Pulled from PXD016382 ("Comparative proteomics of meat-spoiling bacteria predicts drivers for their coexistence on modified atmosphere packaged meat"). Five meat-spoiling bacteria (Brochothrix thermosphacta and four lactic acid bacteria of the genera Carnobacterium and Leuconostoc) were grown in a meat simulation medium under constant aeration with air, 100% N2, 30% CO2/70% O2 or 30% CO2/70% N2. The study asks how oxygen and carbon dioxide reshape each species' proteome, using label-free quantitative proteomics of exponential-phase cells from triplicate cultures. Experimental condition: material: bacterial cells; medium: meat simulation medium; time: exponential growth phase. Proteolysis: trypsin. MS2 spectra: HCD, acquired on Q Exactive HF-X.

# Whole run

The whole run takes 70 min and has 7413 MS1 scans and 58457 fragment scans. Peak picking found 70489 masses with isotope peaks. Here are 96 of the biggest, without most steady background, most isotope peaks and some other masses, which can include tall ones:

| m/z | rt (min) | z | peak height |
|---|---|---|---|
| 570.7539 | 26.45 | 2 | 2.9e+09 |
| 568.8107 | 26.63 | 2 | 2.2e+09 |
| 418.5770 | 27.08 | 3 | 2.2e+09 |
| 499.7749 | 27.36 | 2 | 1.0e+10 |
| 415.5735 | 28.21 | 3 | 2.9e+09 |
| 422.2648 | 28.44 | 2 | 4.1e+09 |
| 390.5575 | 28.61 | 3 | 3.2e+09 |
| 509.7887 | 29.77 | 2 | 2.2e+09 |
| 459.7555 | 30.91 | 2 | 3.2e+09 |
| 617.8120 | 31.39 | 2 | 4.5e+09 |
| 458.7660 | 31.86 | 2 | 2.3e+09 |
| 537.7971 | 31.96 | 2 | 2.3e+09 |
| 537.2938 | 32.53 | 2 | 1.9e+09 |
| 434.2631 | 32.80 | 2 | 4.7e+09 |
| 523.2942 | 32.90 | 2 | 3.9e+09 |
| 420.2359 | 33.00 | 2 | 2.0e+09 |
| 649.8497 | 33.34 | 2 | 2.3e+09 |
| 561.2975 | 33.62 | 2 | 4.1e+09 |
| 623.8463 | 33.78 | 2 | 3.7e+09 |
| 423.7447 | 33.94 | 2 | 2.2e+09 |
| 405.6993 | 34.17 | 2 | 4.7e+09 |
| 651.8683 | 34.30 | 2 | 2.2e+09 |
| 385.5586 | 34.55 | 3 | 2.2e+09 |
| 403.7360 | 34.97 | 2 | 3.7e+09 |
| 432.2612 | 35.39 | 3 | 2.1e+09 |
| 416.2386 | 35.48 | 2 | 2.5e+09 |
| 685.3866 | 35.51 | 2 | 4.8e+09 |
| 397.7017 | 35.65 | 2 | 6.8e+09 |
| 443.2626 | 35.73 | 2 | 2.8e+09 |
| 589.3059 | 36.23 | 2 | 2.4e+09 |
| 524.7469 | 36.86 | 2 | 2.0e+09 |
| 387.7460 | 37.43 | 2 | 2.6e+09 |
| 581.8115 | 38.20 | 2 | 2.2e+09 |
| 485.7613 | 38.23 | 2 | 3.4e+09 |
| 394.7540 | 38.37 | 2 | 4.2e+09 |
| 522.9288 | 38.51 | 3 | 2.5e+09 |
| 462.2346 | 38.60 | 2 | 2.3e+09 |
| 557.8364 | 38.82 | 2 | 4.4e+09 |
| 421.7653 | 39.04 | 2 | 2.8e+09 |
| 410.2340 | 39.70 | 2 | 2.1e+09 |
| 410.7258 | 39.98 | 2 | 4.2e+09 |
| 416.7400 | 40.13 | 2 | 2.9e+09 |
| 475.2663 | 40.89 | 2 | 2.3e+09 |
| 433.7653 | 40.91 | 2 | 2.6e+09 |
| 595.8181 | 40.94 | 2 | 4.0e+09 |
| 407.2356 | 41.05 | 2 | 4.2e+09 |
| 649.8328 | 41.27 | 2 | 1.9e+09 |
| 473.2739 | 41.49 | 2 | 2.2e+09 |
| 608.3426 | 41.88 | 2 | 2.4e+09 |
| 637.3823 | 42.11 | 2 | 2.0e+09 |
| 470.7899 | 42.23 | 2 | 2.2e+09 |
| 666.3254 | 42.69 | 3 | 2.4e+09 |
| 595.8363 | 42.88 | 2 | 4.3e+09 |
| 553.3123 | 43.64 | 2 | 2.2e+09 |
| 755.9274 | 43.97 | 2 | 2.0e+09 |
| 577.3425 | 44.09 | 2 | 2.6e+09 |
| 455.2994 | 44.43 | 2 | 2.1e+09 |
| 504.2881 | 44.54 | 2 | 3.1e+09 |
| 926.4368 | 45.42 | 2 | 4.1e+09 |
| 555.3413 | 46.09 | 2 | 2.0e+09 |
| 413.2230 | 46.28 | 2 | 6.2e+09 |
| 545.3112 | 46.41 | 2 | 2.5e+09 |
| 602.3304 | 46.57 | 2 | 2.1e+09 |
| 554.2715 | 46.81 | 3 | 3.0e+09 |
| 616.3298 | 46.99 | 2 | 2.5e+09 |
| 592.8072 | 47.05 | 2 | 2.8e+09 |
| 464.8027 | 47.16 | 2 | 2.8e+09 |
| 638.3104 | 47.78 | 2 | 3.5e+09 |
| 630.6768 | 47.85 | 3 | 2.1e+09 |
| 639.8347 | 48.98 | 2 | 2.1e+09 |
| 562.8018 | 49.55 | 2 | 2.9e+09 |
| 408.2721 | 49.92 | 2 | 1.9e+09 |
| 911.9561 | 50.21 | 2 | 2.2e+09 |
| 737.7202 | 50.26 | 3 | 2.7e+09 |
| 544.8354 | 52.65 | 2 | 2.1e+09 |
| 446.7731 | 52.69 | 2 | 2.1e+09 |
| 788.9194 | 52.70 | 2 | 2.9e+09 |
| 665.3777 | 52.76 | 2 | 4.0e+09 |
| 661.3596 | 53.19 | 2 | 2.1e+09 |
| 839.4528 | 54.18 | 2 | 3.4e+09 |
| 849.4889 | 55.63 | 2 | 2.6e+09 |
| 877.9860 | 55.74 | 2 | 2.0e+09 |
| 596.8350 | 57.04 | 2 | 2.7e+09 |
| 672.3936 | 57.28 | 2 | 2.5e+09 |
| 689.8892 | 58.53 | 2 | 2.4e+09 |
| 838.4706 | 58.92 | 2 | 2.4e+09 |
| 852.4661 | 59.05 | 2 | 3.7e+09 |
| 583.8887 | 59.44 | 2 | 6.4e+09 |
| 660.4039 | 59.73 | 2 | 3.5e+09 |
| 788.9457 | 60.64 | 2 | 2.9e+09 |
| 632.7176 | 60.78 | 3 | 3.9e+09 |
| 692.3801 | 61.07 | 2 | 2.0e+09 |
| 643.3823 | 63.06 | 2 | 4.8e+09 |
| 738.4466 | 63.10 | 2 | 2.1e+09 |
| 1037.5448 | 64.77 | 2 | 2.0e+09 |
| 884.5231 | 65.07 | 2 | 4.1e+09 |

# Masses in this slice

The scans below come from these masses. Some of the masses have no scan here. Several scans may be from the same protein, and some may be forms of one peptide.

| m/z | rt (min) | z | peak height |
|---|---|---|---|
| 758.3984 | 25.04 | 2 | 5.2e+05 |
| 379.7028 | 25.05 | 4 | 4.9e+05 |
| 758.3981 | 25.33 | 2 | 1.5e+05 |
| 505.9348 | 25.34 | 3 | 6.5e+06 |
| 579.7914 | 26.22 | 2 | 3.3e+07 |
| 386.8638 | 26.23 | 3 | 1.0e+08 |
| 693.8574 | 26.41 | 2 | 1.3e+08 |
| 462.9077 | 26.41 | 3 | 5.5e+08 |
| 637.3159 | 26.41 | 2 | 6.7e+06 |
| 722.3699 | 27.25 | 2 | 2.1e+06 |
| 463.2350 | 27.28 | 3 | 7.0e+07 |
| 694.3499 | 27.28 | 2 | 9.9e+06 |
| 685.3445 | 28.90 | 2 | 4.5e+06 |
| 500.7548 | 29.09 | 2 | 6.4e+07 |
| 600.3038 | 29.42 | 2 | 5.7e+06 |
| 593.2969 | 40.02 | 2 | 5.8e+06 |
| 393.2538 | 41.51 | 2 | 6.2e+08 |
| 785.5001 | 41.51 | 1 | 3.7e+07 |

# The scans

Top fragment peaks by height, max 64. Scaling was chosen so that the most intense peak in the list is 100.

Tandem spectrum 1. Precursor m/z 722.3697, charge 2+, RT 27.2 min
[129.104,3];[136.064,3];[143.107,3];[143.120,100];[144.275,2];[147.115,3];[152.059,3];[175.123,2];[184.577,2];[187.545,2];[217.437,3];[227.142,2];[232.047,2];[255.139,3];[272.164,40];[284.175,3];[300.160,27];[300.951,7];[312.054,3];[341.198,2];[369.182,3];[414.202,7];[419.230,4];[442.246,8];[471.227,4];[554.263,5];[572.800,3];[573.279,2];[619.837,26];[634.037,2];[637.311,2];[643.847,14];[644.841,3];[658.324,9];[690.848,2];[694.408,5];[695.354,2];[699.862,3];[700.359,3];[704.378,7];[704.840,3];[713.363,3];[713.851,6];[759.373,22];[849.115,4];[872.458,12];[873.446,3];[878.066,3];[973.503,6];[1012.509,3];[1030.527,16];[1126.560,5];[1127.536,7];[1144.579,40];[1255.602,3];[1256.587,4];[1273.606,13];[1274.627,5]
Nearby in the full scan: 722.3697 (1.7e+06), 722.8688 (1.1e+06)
Interpretation: [Carbamidomethyl]-IENGTITSETGHK (50%); else none of these (50%)
Fragment matches: 129.104 [y1-H2O+] | 143.120 [a1+] | 147.115 [y1+] | 272.164 [a2+] | 284.175 [y2+] | 300.160 [b2+] | 341.198 [y3+] | 414.202 [b3+] | 442.246 [y4+] | 471.227 [b4+] | 554.263 [b5-H2O+] | 637.311 [y12++] | 658.324 [y6+] | 713.363 [prec-H2O++] | 713.851 [prec-NH3++] | 759.373 [y7+] | 872.458 [y8+] | 873.446 [b8+] | 973.503 [y9+] | 1012.509 [y10-H2O+] | 1030.527 [y10+] | 1126.560 [y11-H2O+] | 1127.536 [y11-NH3+] | 1144.579 [y11+] | 1255.602 [y12-H2O+] | 1256.587 [y12-NH3+] | 1273.606 [y12+]

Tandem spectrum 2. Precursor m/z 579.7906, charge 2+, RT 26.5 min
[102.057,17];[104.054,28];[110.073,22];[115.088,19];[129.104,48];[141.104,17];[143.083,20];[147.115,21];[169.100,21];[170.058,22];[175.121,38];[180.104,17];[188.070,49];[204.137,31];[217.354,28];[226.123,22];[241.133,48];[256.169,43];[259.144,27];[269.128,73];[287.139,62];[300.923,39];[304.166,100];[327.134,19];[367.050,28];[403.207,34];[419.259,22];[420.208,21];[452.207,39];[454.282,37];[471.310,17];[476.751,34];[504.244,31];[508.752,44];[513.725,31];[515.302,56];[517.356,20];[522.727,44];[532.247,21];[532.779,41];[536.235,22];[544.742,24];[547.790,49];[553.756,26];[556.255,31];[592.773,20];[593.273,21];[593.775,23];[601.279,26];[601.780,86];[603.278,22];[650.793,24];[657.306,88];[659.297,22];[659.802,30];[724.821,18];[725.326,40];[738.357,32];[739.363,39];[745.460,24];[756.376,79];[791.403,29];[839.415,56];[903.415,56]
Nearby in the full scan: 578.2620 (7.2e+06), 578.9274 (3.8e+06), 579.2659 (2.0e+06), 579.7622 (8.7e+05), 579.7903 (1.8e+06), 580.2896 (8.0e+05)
Interpretation: AAIM[Oxidation]VTHDER (99%)
Fragment matches: 102.057 [Imm-E] | 104.054 [Imm-M] | 110.073 [Imm-H] | 115.088 [a2+] | 143.083 [b2+] | 175.121 [y1+] | 256.169 [b3+] | 287.139 [y2-NH3+] | 304.166 [y2+] | 403.207 [b4+] | 420.208 [y7-CH4SO++] | 452.207 [y7++] | 476.751 [y8-CH4SO++] | 508.752 [y8++] | 547.790 [prec-CH4SO++] | 556.255 [y4+] | 657.306 [y5+] | 738.357 [y6-H2O+] | 756.376 [y6+] | 839.415 [y7-CH4SO+] | 903.415 [y7+]

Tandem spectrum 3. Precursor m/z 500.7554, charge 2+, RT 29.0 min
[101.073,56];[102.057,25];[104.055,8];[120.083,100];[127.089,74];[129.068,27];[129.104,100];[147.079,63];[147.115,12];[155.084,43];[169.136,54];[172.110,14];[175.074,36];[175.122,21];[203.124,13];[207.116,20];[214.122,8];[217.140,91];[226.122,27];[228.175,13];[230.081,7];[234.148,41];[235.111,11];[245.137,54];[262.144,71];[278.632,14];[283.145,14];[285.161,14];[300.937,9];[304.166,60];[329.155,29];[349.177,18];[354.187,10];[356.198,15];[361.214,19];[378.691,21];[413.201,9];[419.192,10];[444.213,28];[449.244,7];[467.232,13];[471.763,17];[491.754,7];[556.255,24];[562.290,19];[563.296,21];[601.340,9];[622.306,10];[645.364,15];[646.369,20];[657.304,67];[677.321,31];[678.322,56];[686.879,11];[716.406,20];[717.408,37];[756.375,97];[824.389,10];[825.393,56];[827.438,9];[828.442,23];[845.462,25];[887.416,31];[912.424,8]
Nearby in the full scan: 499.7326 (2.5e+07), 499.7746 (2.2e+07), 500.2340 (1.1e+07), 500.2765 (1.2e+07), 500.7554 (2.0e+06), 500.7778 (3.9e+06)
Relative to scan 2, the neutral mass is about 158.07 Da lighter. Recurring here: that scan's y1+, y2+, y4+, y5+ and y6+. Moved by the same mass: scan 2's b4+ to 245.137 (b2+ here).
Interpretation: IMVTHDER (99%)
Fragment matches: 102.057 [Imm-E] | 104.055 [Imm-M] | 175.122 [y1+] | 217.140 [a2+] | 245.137 [b2+] | 278.632 [y4++] | 304.166 [y2+] | 329.155 [y5++] | 349.177 [b6++] | 378.691 [y6++] | 419.192 [y3+] | 444.213 [y7++] | 491.754 [prec-H2O++] | 556.255 [y4+] | 657.304 [y5+] | 756.375 [y6+] | 887.416 [y7+]

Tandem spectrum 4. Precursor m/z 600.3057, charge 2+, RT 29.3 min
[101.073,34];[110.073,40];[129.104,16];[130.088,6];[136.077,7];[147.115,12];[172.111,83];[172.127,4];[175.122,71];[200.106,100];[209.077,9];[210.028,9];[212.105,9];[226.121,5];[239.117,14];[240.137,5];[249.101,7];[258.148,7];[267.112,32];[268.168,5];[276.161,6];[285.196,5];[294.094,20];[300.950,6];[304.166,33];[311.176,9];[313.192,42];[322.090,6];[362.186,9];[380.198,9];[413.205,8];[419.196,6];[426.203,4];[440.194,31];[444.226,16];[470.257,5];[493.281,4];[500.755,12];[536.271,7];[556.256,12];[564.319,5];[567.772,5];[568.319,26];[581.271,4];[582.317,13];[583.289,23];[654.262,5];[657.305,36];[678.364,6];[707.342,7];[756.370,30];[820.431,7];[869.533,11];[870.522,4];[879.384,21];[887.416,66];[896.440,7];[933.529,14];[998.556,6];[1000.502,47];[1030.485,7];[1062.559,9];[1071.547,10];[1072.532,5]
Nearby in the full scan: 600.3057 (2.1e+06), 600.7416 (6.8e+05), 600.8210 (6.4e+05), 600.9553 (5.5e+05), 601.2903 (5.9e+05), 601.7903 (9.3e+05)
Compared with scan 2, the neutral mass is about 41.03 Da heavier. Shared peaks include scan 2's y1+, y2+, y4+, y5+ and y6+.
Interpretation: [Carbamidomethyl]-AAIMVTHDER (85%); else none of these (15%)
Fragment matches: 101.073 [a1+] | 110.073 [Imm-H] | 172.111 [a2+] | 175.122 [y1+] | 200.106 [b2+] | 239.117 [internal TH] | 285.196 [a3+] | 304.166 [y2+] | 313.192 [b3+] | 419.196 [y3+] | 500.755 [y8++] | 536.271 [y9++] | 556.256 [y4+] | 657.305 [y5+] | 756.370 [y6+] | 887.416 [y7+] | 896.440 [b8+] | 1000.502 [y8+] | 1071.547 [y9+]

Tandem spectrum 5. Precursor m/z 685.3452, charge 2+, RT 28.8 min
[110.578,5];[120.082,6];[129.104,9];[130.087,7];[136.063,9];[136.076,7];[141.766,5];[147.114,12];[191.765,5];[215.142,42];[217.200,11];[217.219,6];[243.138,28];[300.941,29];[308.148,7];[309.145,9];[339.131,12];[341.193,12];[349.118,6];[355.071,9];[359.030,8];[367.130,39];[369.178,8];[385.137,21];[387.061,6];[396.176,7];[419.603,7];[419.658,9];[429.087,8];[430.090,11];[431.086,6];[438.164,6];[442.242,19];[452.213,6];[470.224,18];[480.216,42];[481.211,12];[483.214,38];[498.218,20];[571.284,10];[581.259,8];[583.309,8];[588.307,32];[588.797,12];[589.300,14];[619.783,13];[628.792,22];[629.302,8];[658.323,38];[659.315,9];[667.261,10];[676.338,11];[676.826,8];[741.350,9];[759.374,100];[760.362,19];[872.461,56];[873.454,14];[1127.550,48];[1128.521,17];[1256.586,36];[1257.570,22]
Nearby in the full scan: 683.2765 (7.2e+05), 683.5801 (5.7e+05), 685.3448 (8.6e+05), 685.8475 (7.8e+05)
Interpretation: IEN[Ammonia-loss]GTITSETGHK (70%); else none of these (30%)
Fragment matches: 129.104 [y1-H2O+] | 130.087 [y1-NH3+] | 147.114 [y1+] | 215.142 [a2+] | 243.138 [b2+] | 341.193 [y3+] | 369.178 [internal N[Ammonia-loss]GTI] | 385.137 [internal EN[Ammonia-loss]GT] | 442.242 [y4+] | 480.216 [b5-H2O+] | 498.218 [b5+] | 571.284 [y5+] | 619.783 [y12-H2O++] | 628.792 [y12++] | 658.323 [y6+] | 676.338 [prec-H2O++] | 676.826 [prec-NH3++] | 741.350 [y7-H2O+] | 759.374 [y7+] | 872.461 [y8+] | 1127.550 [y11+] | 1256.586 [y12+]

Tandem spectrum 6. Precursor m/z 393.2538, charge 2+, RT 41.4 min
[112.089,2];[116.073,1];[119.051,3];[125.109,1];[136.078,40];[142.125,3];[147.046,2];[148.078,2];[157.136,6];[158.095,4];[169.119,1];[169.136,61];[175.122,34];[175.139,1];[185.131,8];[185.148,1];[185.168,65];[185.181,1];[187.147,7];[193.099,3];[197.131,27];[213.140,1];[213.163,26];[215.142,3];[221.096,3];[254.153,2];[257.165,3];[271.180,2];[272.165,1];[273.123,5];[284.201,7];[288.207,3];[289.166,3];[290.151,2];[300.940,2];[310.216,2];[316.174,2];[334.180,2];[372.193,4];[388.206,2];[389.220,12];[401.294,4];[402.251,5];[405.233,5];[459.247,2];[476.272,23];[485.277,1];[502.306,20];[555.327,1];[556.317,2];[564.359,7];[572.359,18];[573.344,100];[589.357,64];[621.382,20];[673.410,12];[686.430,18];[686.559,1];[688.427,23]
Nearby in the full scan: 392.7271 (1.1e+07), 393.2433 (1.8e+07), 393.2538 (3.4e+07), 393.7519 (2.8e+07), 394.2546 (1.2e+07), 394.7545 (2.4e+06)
Interpretation: VLALVDR (99%)
Fragment matches: 112.089 [Imm-R-NH3] | 157.136 [internal LA-CO] | 158.095 [y1-NH3+] | 175.122 [y1+] | 185.131 [internal LA] | 185.168 [a2+] | 213.163 [b2+] | 273.123 [y2-NH3+] | 284.201 [b3+] | 290.151 [y2+] | 372.193 [y3-NH3+] | 389.220 [y3+] | 485.277 [y4-NH3+] | 502.306 [y4+] | 555.327 [y5-H2O+] | 556.317 [y5-NH3+] | 573.344 [y5+] | 686.430 [y6+]
Looks chimeric with: ITGLLGGR, 2+, precursor 393.75. Ions: 215.142 [b2+] | 272.165 [b3+] | 289.166 [y3+] | 402.251 [y4+] | 572.359 [y6+] | 673.410 [y7+]

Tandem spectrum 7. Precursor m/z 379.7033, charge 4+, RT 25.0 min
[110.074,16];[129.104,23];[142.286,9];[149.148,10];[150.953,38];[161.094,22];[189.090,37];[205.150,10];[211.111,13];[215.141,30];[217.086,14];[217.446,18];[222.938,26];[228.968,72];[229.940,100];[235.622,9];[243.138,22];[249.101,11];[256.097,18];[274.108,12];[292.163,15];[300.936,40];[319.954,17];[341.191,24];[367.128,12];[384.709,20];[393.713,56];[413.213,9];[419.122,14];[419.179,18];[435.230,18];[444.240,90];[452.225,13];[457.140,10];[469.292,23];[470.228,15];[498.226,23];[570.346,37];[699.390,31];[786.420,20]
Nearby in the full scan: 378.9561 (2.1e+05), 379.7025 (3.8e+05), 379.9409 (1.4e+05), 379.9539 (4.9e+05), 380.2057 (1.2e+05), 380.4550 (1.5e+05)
Interpretation: IEN[Deamidated]GTITSETGHKK (90%)
Fragment matches: 110.074 [Imm-H] | 129.104 [y1-H2O+] | 161.094 [internal TS-CO] | 189.090 [internal TS] | 215.141 [a2+] | 217.086 [internal SE] | 243.138 [b2+] | 256.097 [internal N[Deamidated]GT-H2O] | 274.108 [internal N[Deamidated]GT] | 341.191 [y6-H2O++] | 384.709 [y7-H2O++] | 393.713 [y7++] | 435.230 [y8-H2O++] | 444.240 [y8++] | 469.292 [y4+] | 498.226 [b5-H2O+] | 570.346 [y5+] | 699.390 [y6+] | 786.420 [y7+]

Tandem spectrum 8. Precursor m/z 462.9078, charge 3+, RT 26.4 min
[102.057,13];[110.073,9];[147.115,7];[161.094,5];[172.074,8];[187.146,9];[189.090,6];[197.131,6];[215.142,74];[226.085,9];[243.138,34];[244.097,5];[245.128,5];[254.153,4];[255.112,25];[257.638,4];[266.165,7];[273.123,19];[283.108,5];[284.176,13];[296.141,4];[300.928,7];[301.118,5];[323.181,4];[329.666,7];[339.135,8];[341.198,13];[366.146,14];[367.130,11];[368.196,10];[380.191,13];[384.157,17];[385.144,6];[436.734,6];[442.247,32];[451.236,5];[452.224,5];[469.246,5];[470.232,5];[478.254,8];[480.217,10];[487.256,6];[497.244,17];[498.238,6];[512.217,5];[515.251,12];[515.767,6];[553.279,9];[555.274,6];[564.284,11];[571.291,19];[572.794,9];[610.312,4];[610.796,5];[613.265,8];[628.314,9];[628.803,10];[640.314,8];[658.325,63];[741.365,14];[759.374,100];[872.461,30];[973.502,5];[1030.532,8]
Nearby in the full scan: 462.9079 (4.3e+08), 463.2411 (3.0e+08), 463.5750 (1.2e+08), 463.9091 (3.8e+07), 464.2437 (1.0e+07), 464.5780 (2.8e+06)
Interpretation: IENGTITSETGHK (99%)
Fragment matches: 102.057 [Imm-E] | 110.073 [Imm-H] | 147.115 [y1+] | 161.094 [internal TS-CO] | 172.074 [internal NG] | 189.090 [internal TS] | 215.142 [a2+] | 226.085 [internal EN-H2O] | 243.138 [b2+] | 244.097 [internal EN] | 255.112 [internal NGT-H2O] | 266.165 [y2-H2O+] | 273.123 [internal NGT] | 283.108 [internal ENG-H2O] | 284.176 [y2+] | 296.141 [internal TGH] | 301.118 [internal ENG] | 329.666 [y6++] | 341.198 [y3+] | 380.191 [y7++] | 436.734 [y8++] | 442.247 [y4+] | 478.254 [y9-H2O++] | 487.256 [y9++] | 497.244 [b5-H2O+] | 515.251 [b5+] | 515.767 [y10++] | 553.279 [y5-H2O+] | 564.284 [y11-NH3++] | 571.291 [y5+] | 572.794 [y11++] | 628.314 [y12-H2O++] | 628.803 [y12-NH3++] | 640.314 [y6-H2O+] | 658.325 [y6+] | 741.365 [y7-H2O+] | 759.374 [y7+] | 872.461 [y8+] | 973.502 [y9+] | 1030.532 [y10+]

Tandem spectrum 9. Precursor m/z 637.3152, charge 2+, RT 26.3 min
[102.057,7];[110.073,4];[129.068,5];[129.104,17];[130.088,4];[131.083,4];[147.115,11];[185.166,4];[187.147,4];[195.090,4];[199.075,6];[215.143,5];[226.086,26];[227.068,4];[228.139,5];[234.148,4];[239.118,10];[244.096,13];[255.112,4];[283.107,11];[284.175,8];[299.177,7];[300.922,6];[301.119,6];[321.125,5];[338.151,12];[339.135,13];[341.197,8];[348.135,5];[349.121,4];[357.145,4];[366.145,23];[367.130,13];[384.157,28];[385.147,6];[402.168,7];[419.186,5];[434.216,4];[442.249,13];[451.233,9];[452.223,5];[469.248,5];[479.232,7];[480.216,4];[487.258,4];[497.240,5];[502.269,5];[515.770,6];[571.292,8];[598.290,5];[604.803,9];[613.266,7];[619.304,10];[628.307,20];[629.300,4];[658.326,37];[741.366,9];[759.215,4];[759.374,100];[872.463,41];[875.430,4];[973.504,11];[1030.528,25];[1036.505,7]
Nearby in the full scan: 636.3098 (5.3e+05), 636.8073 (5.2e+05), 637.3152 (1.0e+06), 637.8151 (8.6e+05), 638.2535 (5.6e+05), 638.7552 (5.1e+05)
Compared with scan 8, the neutral mass is about 113.09 Da lighter. The two peak together, so the shorter may have broken off the longer in the ion source. Recurring here: that scan's y5+, y6+, y7+, y8+, y9+, y9++, y10+ and y10++. Shifted by that mass: scan 8's b5+ to 402.168 (b4+ here).
Interpretation: ENGTITSETGHK (99%)
Fragment matches: 102.057 [a1+] | 110.073 [Imm-H] | 129.104 [y1-H2O+] | 130.088 [y1-NH3+] | 147.115 [y1+] | 187.147 [internal TI-CO] | 195.090 [internal GH] | 215.143 [internal TI] | 226.086 [b2-H2O+] | 227.068 [b2-NH3+] | 244.096 [b2+] | 283.107 [b3-H2O+] | 284.175 [y2+] | 301.119 [b3+] | 341.197 [y3+] | 384.157 [b4-H2O+] | 402.168 [b4+] | 419.186 [internal TSET] | 442.249 [y4+] | 487.258 [y9++] | 497.240 [b5-H2O+] | 515.770 [y10++] | 571.292 [y5+] | 598.290 [b6-H2O+] | 628.307 [prec-H2O++] | 658.326 [y6+] | 741.366 [y7-H2O+] | 759.374 [y7+] | 872.463 [y8+] | 973.504 [y9+] | 1030.528 [y10+]

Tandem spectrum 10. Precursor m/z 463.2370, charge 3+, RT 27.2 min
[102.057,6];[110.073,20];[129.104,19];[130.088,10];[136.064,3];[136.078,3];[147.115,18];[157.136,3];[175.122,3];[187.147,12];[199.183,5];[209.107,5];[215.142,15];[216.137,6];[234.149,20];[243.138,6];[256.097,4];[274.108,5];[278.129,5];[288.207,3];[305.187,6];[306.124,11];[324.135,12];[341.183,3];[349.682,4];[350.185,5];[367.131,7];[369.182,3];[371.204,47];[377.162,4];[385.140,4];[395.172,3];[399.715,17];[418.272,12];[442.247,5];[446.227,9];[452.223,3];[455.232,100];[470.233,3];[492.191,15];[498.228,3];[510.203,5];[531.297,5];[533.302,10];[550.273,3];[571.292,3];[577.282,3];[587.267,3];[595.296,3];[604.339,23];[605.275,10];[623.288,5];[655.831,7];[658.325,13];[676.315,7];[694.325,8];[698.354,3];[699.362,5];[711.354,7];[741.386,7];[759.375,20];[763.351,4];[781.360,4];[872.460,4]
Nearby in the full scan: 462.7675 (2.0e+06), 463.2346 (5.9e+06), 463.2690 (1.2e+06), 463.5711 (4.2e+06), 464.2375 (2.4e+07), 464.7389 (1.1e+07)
Compared with scan 8, this peptide measures about 0.99 Da heavier. Recurring here: scan 8's b2+, y1+, y4+, y5+, y6+, y7+ and y8+.
Interpretation: IEN[Deamidated]GTITSETGHK (95%)
Fragment matches: 102.057 [Imm-E] | 110.073 [Imm-H] | 129.104 [y1-H2O+] | 130.088 [y1-NH3+] | 147.115 [y1+] | 215.142 [a2+] | 243.138 [b2+] | 442.247 [y4+] | 498.228 [b5-H2O+] | 571.292 [y5+] | 658.325 [y6+] | 759.375 [y7+] | 872.460 [y8+]

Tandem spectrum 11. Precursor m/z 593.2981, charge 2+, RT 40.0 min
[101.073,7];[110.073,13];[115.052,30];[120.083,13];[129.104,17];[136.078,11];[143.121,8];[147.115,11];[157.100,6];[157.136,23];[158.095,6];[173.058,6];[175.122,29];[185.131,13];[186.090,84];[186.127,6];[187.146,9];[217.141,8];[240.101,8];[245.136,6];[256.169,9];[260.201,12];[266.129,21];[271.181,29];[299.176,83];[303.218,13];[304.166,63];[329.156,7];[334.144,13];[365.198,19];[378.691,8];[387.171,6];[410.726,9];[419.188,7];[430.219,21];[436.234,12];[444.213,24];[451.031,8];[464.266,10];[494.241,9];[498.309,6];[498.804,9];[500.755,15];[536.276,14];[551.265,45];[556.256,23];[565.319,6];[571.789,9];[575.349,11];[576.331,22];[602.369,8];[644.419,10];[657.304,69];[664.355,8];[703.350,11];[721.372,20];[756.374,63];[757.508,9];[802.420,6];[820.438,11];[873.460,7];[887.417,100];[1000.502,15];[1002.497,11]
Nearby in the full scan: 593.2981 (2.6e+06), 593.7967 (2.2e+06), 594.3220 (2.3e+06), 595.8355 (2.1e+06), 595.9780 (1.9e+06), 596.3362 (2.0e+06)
Relative to scan 4, the neutral mass is about 14.02 Da lighter. The peaks in common include that scan's y2+, y4+, y5+, y6+, y7+, y8+, y8++ and y9++. Shifted by that mass: that scan's b2+ to 186.090, b3+ to 299.176.
Interpretation: [Carbamyl]-AAIMVTHDER (90%)
Fragment matches: 110.073 [Imm-H] | 115.052 [b1+] | 157.136 [internal AI-CO] | 158.095 [a2+] | 175.122 [y1+] | 185.131 [internal AI] | 186.090 [b2+] | 217.141 [internal IM-CO] | 245.136 [internal IM] | 271.181 [a3+] | 299.176 [b3+] | 304.166 [y2+] | 329.156 [y5++] | 378.691 [y6++] | 430.219 [b4+] | 444.213 [y7++] | 500.755 [y8++] | 536.276 [y9++] | 556.256 [y4+] | 657.304 [y5+] | 756.374 [y6+] | 887.417 [y7+] | 1000.502 [y8+]

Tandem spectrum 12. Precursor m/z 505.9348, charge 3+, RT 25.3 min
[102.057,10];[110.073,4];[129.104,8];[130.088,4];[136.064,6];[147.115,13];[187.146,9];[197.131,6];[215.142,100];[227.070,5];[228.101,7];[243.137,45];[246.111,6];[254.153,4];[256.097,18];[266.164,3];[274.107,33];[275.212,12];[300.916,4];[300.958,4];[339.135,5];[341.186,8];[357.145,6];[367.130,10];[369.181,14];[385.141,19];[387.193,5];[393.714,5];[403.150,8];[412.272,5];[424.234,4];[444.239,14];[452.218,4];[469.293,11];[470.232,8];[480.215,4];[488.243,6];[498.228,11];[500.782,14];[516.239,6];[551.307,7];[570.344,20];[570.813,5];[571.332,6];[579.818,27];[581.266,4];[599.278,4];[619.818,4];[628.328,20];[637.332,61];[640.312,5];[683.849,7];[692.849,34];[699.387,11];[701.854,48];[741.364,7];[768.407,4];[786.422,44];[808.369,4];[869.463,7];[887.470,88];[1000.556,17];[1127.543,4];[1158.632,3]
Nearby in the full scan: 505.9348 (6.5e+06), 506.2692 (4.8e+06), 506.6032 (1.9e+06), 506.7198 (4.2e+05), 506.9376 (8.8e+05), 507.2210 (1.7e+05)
Same neutral mass as scan 7, at another charge and at about the same time. Recurring here: that scan's b2+, y4+, y5+, y6+, y7+, y7++ and y8++.
Interpretation: IEN[Deamidated]GTITSETGHKK (99%)
Fragment matches: 102.057 [Imm-E] | 110.073 [Imm-H] | 129.104 [y1-H2O+] | 130.088 [y1-NH3+] | 147.115 [y1+] | 215.142 [a2+] | 243.137 [b2+] | 256.097 [internal N[Deamidated]GT-H2O] | 266.164 [internal HK] | 274.107 [internal N[Deamidated]GT] | 275.212 [y2+] | 387.193 [internal N[Deamidated]GTI] | 393.714 [y7++] | 403.150 [internal EN[Deamidated]GT] | 412.272 [y3+] | 424.234 [internal TGHK] | 444.239 [y8++] | 469.293 [y4+] | 488.243 [a5+] | 498.228 [b5-H2O+] | 500.782 [y9++] | 516.239 [b5+] | 551.307 [y10++] | 570.344 [y5+] | 570.813 [y11-H2O++] | 579.818 [y11++] | 628.328 [y12-H2O++] | 637.332 [y12++] | 692.849 [y13-H2O++] | 699.387 [y6+] | 701.854 [y13++] | 768.407 [y7-H2O+] | 786.422 [y7+] | 869.463 [y8-H2O+] | 887.470 [y8+] | 1000.556 [y9+] | 1158.632 [y11+]

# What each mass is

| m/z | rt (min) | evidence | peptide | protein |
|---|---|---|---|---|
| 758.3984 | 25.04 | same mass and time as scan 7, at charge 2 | IEN[Deamidated]GTITSETGHKK | ABC transporter ATP-binding protein (A0A1D2KCC4) |
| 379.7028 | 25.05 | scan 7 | IEN[Deamidated]GTITSETGHKK | ABC transporter ATP-binding protein (A0A1D2KCC4) |
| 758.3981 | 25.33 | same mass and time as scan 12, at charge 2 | IEN[Deamidated]GTITSETGHKK | ABC transporter ATP-binding protein (A0A1D2KCC4) |
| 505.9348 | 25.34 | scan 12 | IEN[Deamidated]GTITSETGHKK | ABC transporter ATP-binding protein (A0A1D2KCC4) |
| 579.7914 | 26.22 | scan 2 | AAIM[Oxidation]VTHDER | ABC transporter ATP-binding protein (A0A1D2KCC4) |
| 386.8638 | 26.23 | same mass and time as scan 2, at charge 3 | AAIM[Oxidation]VTHDER | ABC transporter ATP-binding protein (A0A1D2KCC4) |
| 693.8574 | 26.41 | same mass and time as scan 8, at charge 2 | IENGTITSETGHK | ABC transporter ATP-binding protein (A0A1D2KCC4) |
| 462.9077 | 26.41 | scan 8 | IENGTITSETGHK | ABC transporter ATP-binding protein (A0A1D2KCC4) |
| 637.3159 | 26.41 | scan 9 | ENGTITSETGHK | ABC transporter ATP-binding protein (A0A1D2KCC4) |
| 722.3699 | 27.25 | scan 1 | [Carbamidomethyl]-IENGTITSETGHK (only a guess) | ABC transporter ATP-binding protein (A0A1D2KCC4), if the peptide is right |
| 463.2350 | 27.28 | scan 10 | IEN[Deamidated]GTITSETGHK | ABC transporter ATP-binding protein (A0A1D2KCC4) |
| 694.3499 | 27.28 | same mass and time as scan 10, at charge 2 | IEN[Deamidated]GTITSETGHK | ABC transporter ATP-binding protein (A0A1D2KCC4) |
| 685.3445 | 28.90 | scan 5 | IEN[Ammonia-loss]GTITSETGHK (uncertain) | ABC transporter ATP-binding protein (A0A1D2KCC4), if the peptide is right |
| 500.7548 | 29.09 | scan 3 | IMVTHDER | ABC transporter ATP-binding protein (A0A1D2KCC4) |
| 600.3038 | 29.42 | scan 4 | [Carbamidomethyl]-AAIMVTHDER | ABC transporter ATP-binding protein (A0A1D2KCC4) |
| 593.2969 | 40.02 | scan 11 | [Carbamyl]-AAIMVTHDER | ABC transporter ATP-binding protein (A0A1D2KCC4) |
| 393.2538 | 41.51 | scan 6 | VLALVDR | ABC transporter ATP-binding protein (A0A1D2KCC4) |
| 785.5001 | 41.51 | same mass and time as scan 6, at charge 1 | VLALVDR | ABC transporter ATP-binding protein (A0A1D2KCC4) |

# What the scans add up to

- Scans 2, 3, 4, 6, 7, 8, 9, 10, 11 and 12: 6 peptides of ABC transporter ATP-binding protein (BTBSAS_10224, A0A1D2KCC4). These scans cover residues 194-210 and 214-227 of its 230 residues. Scans 1 and 5 may belong here too.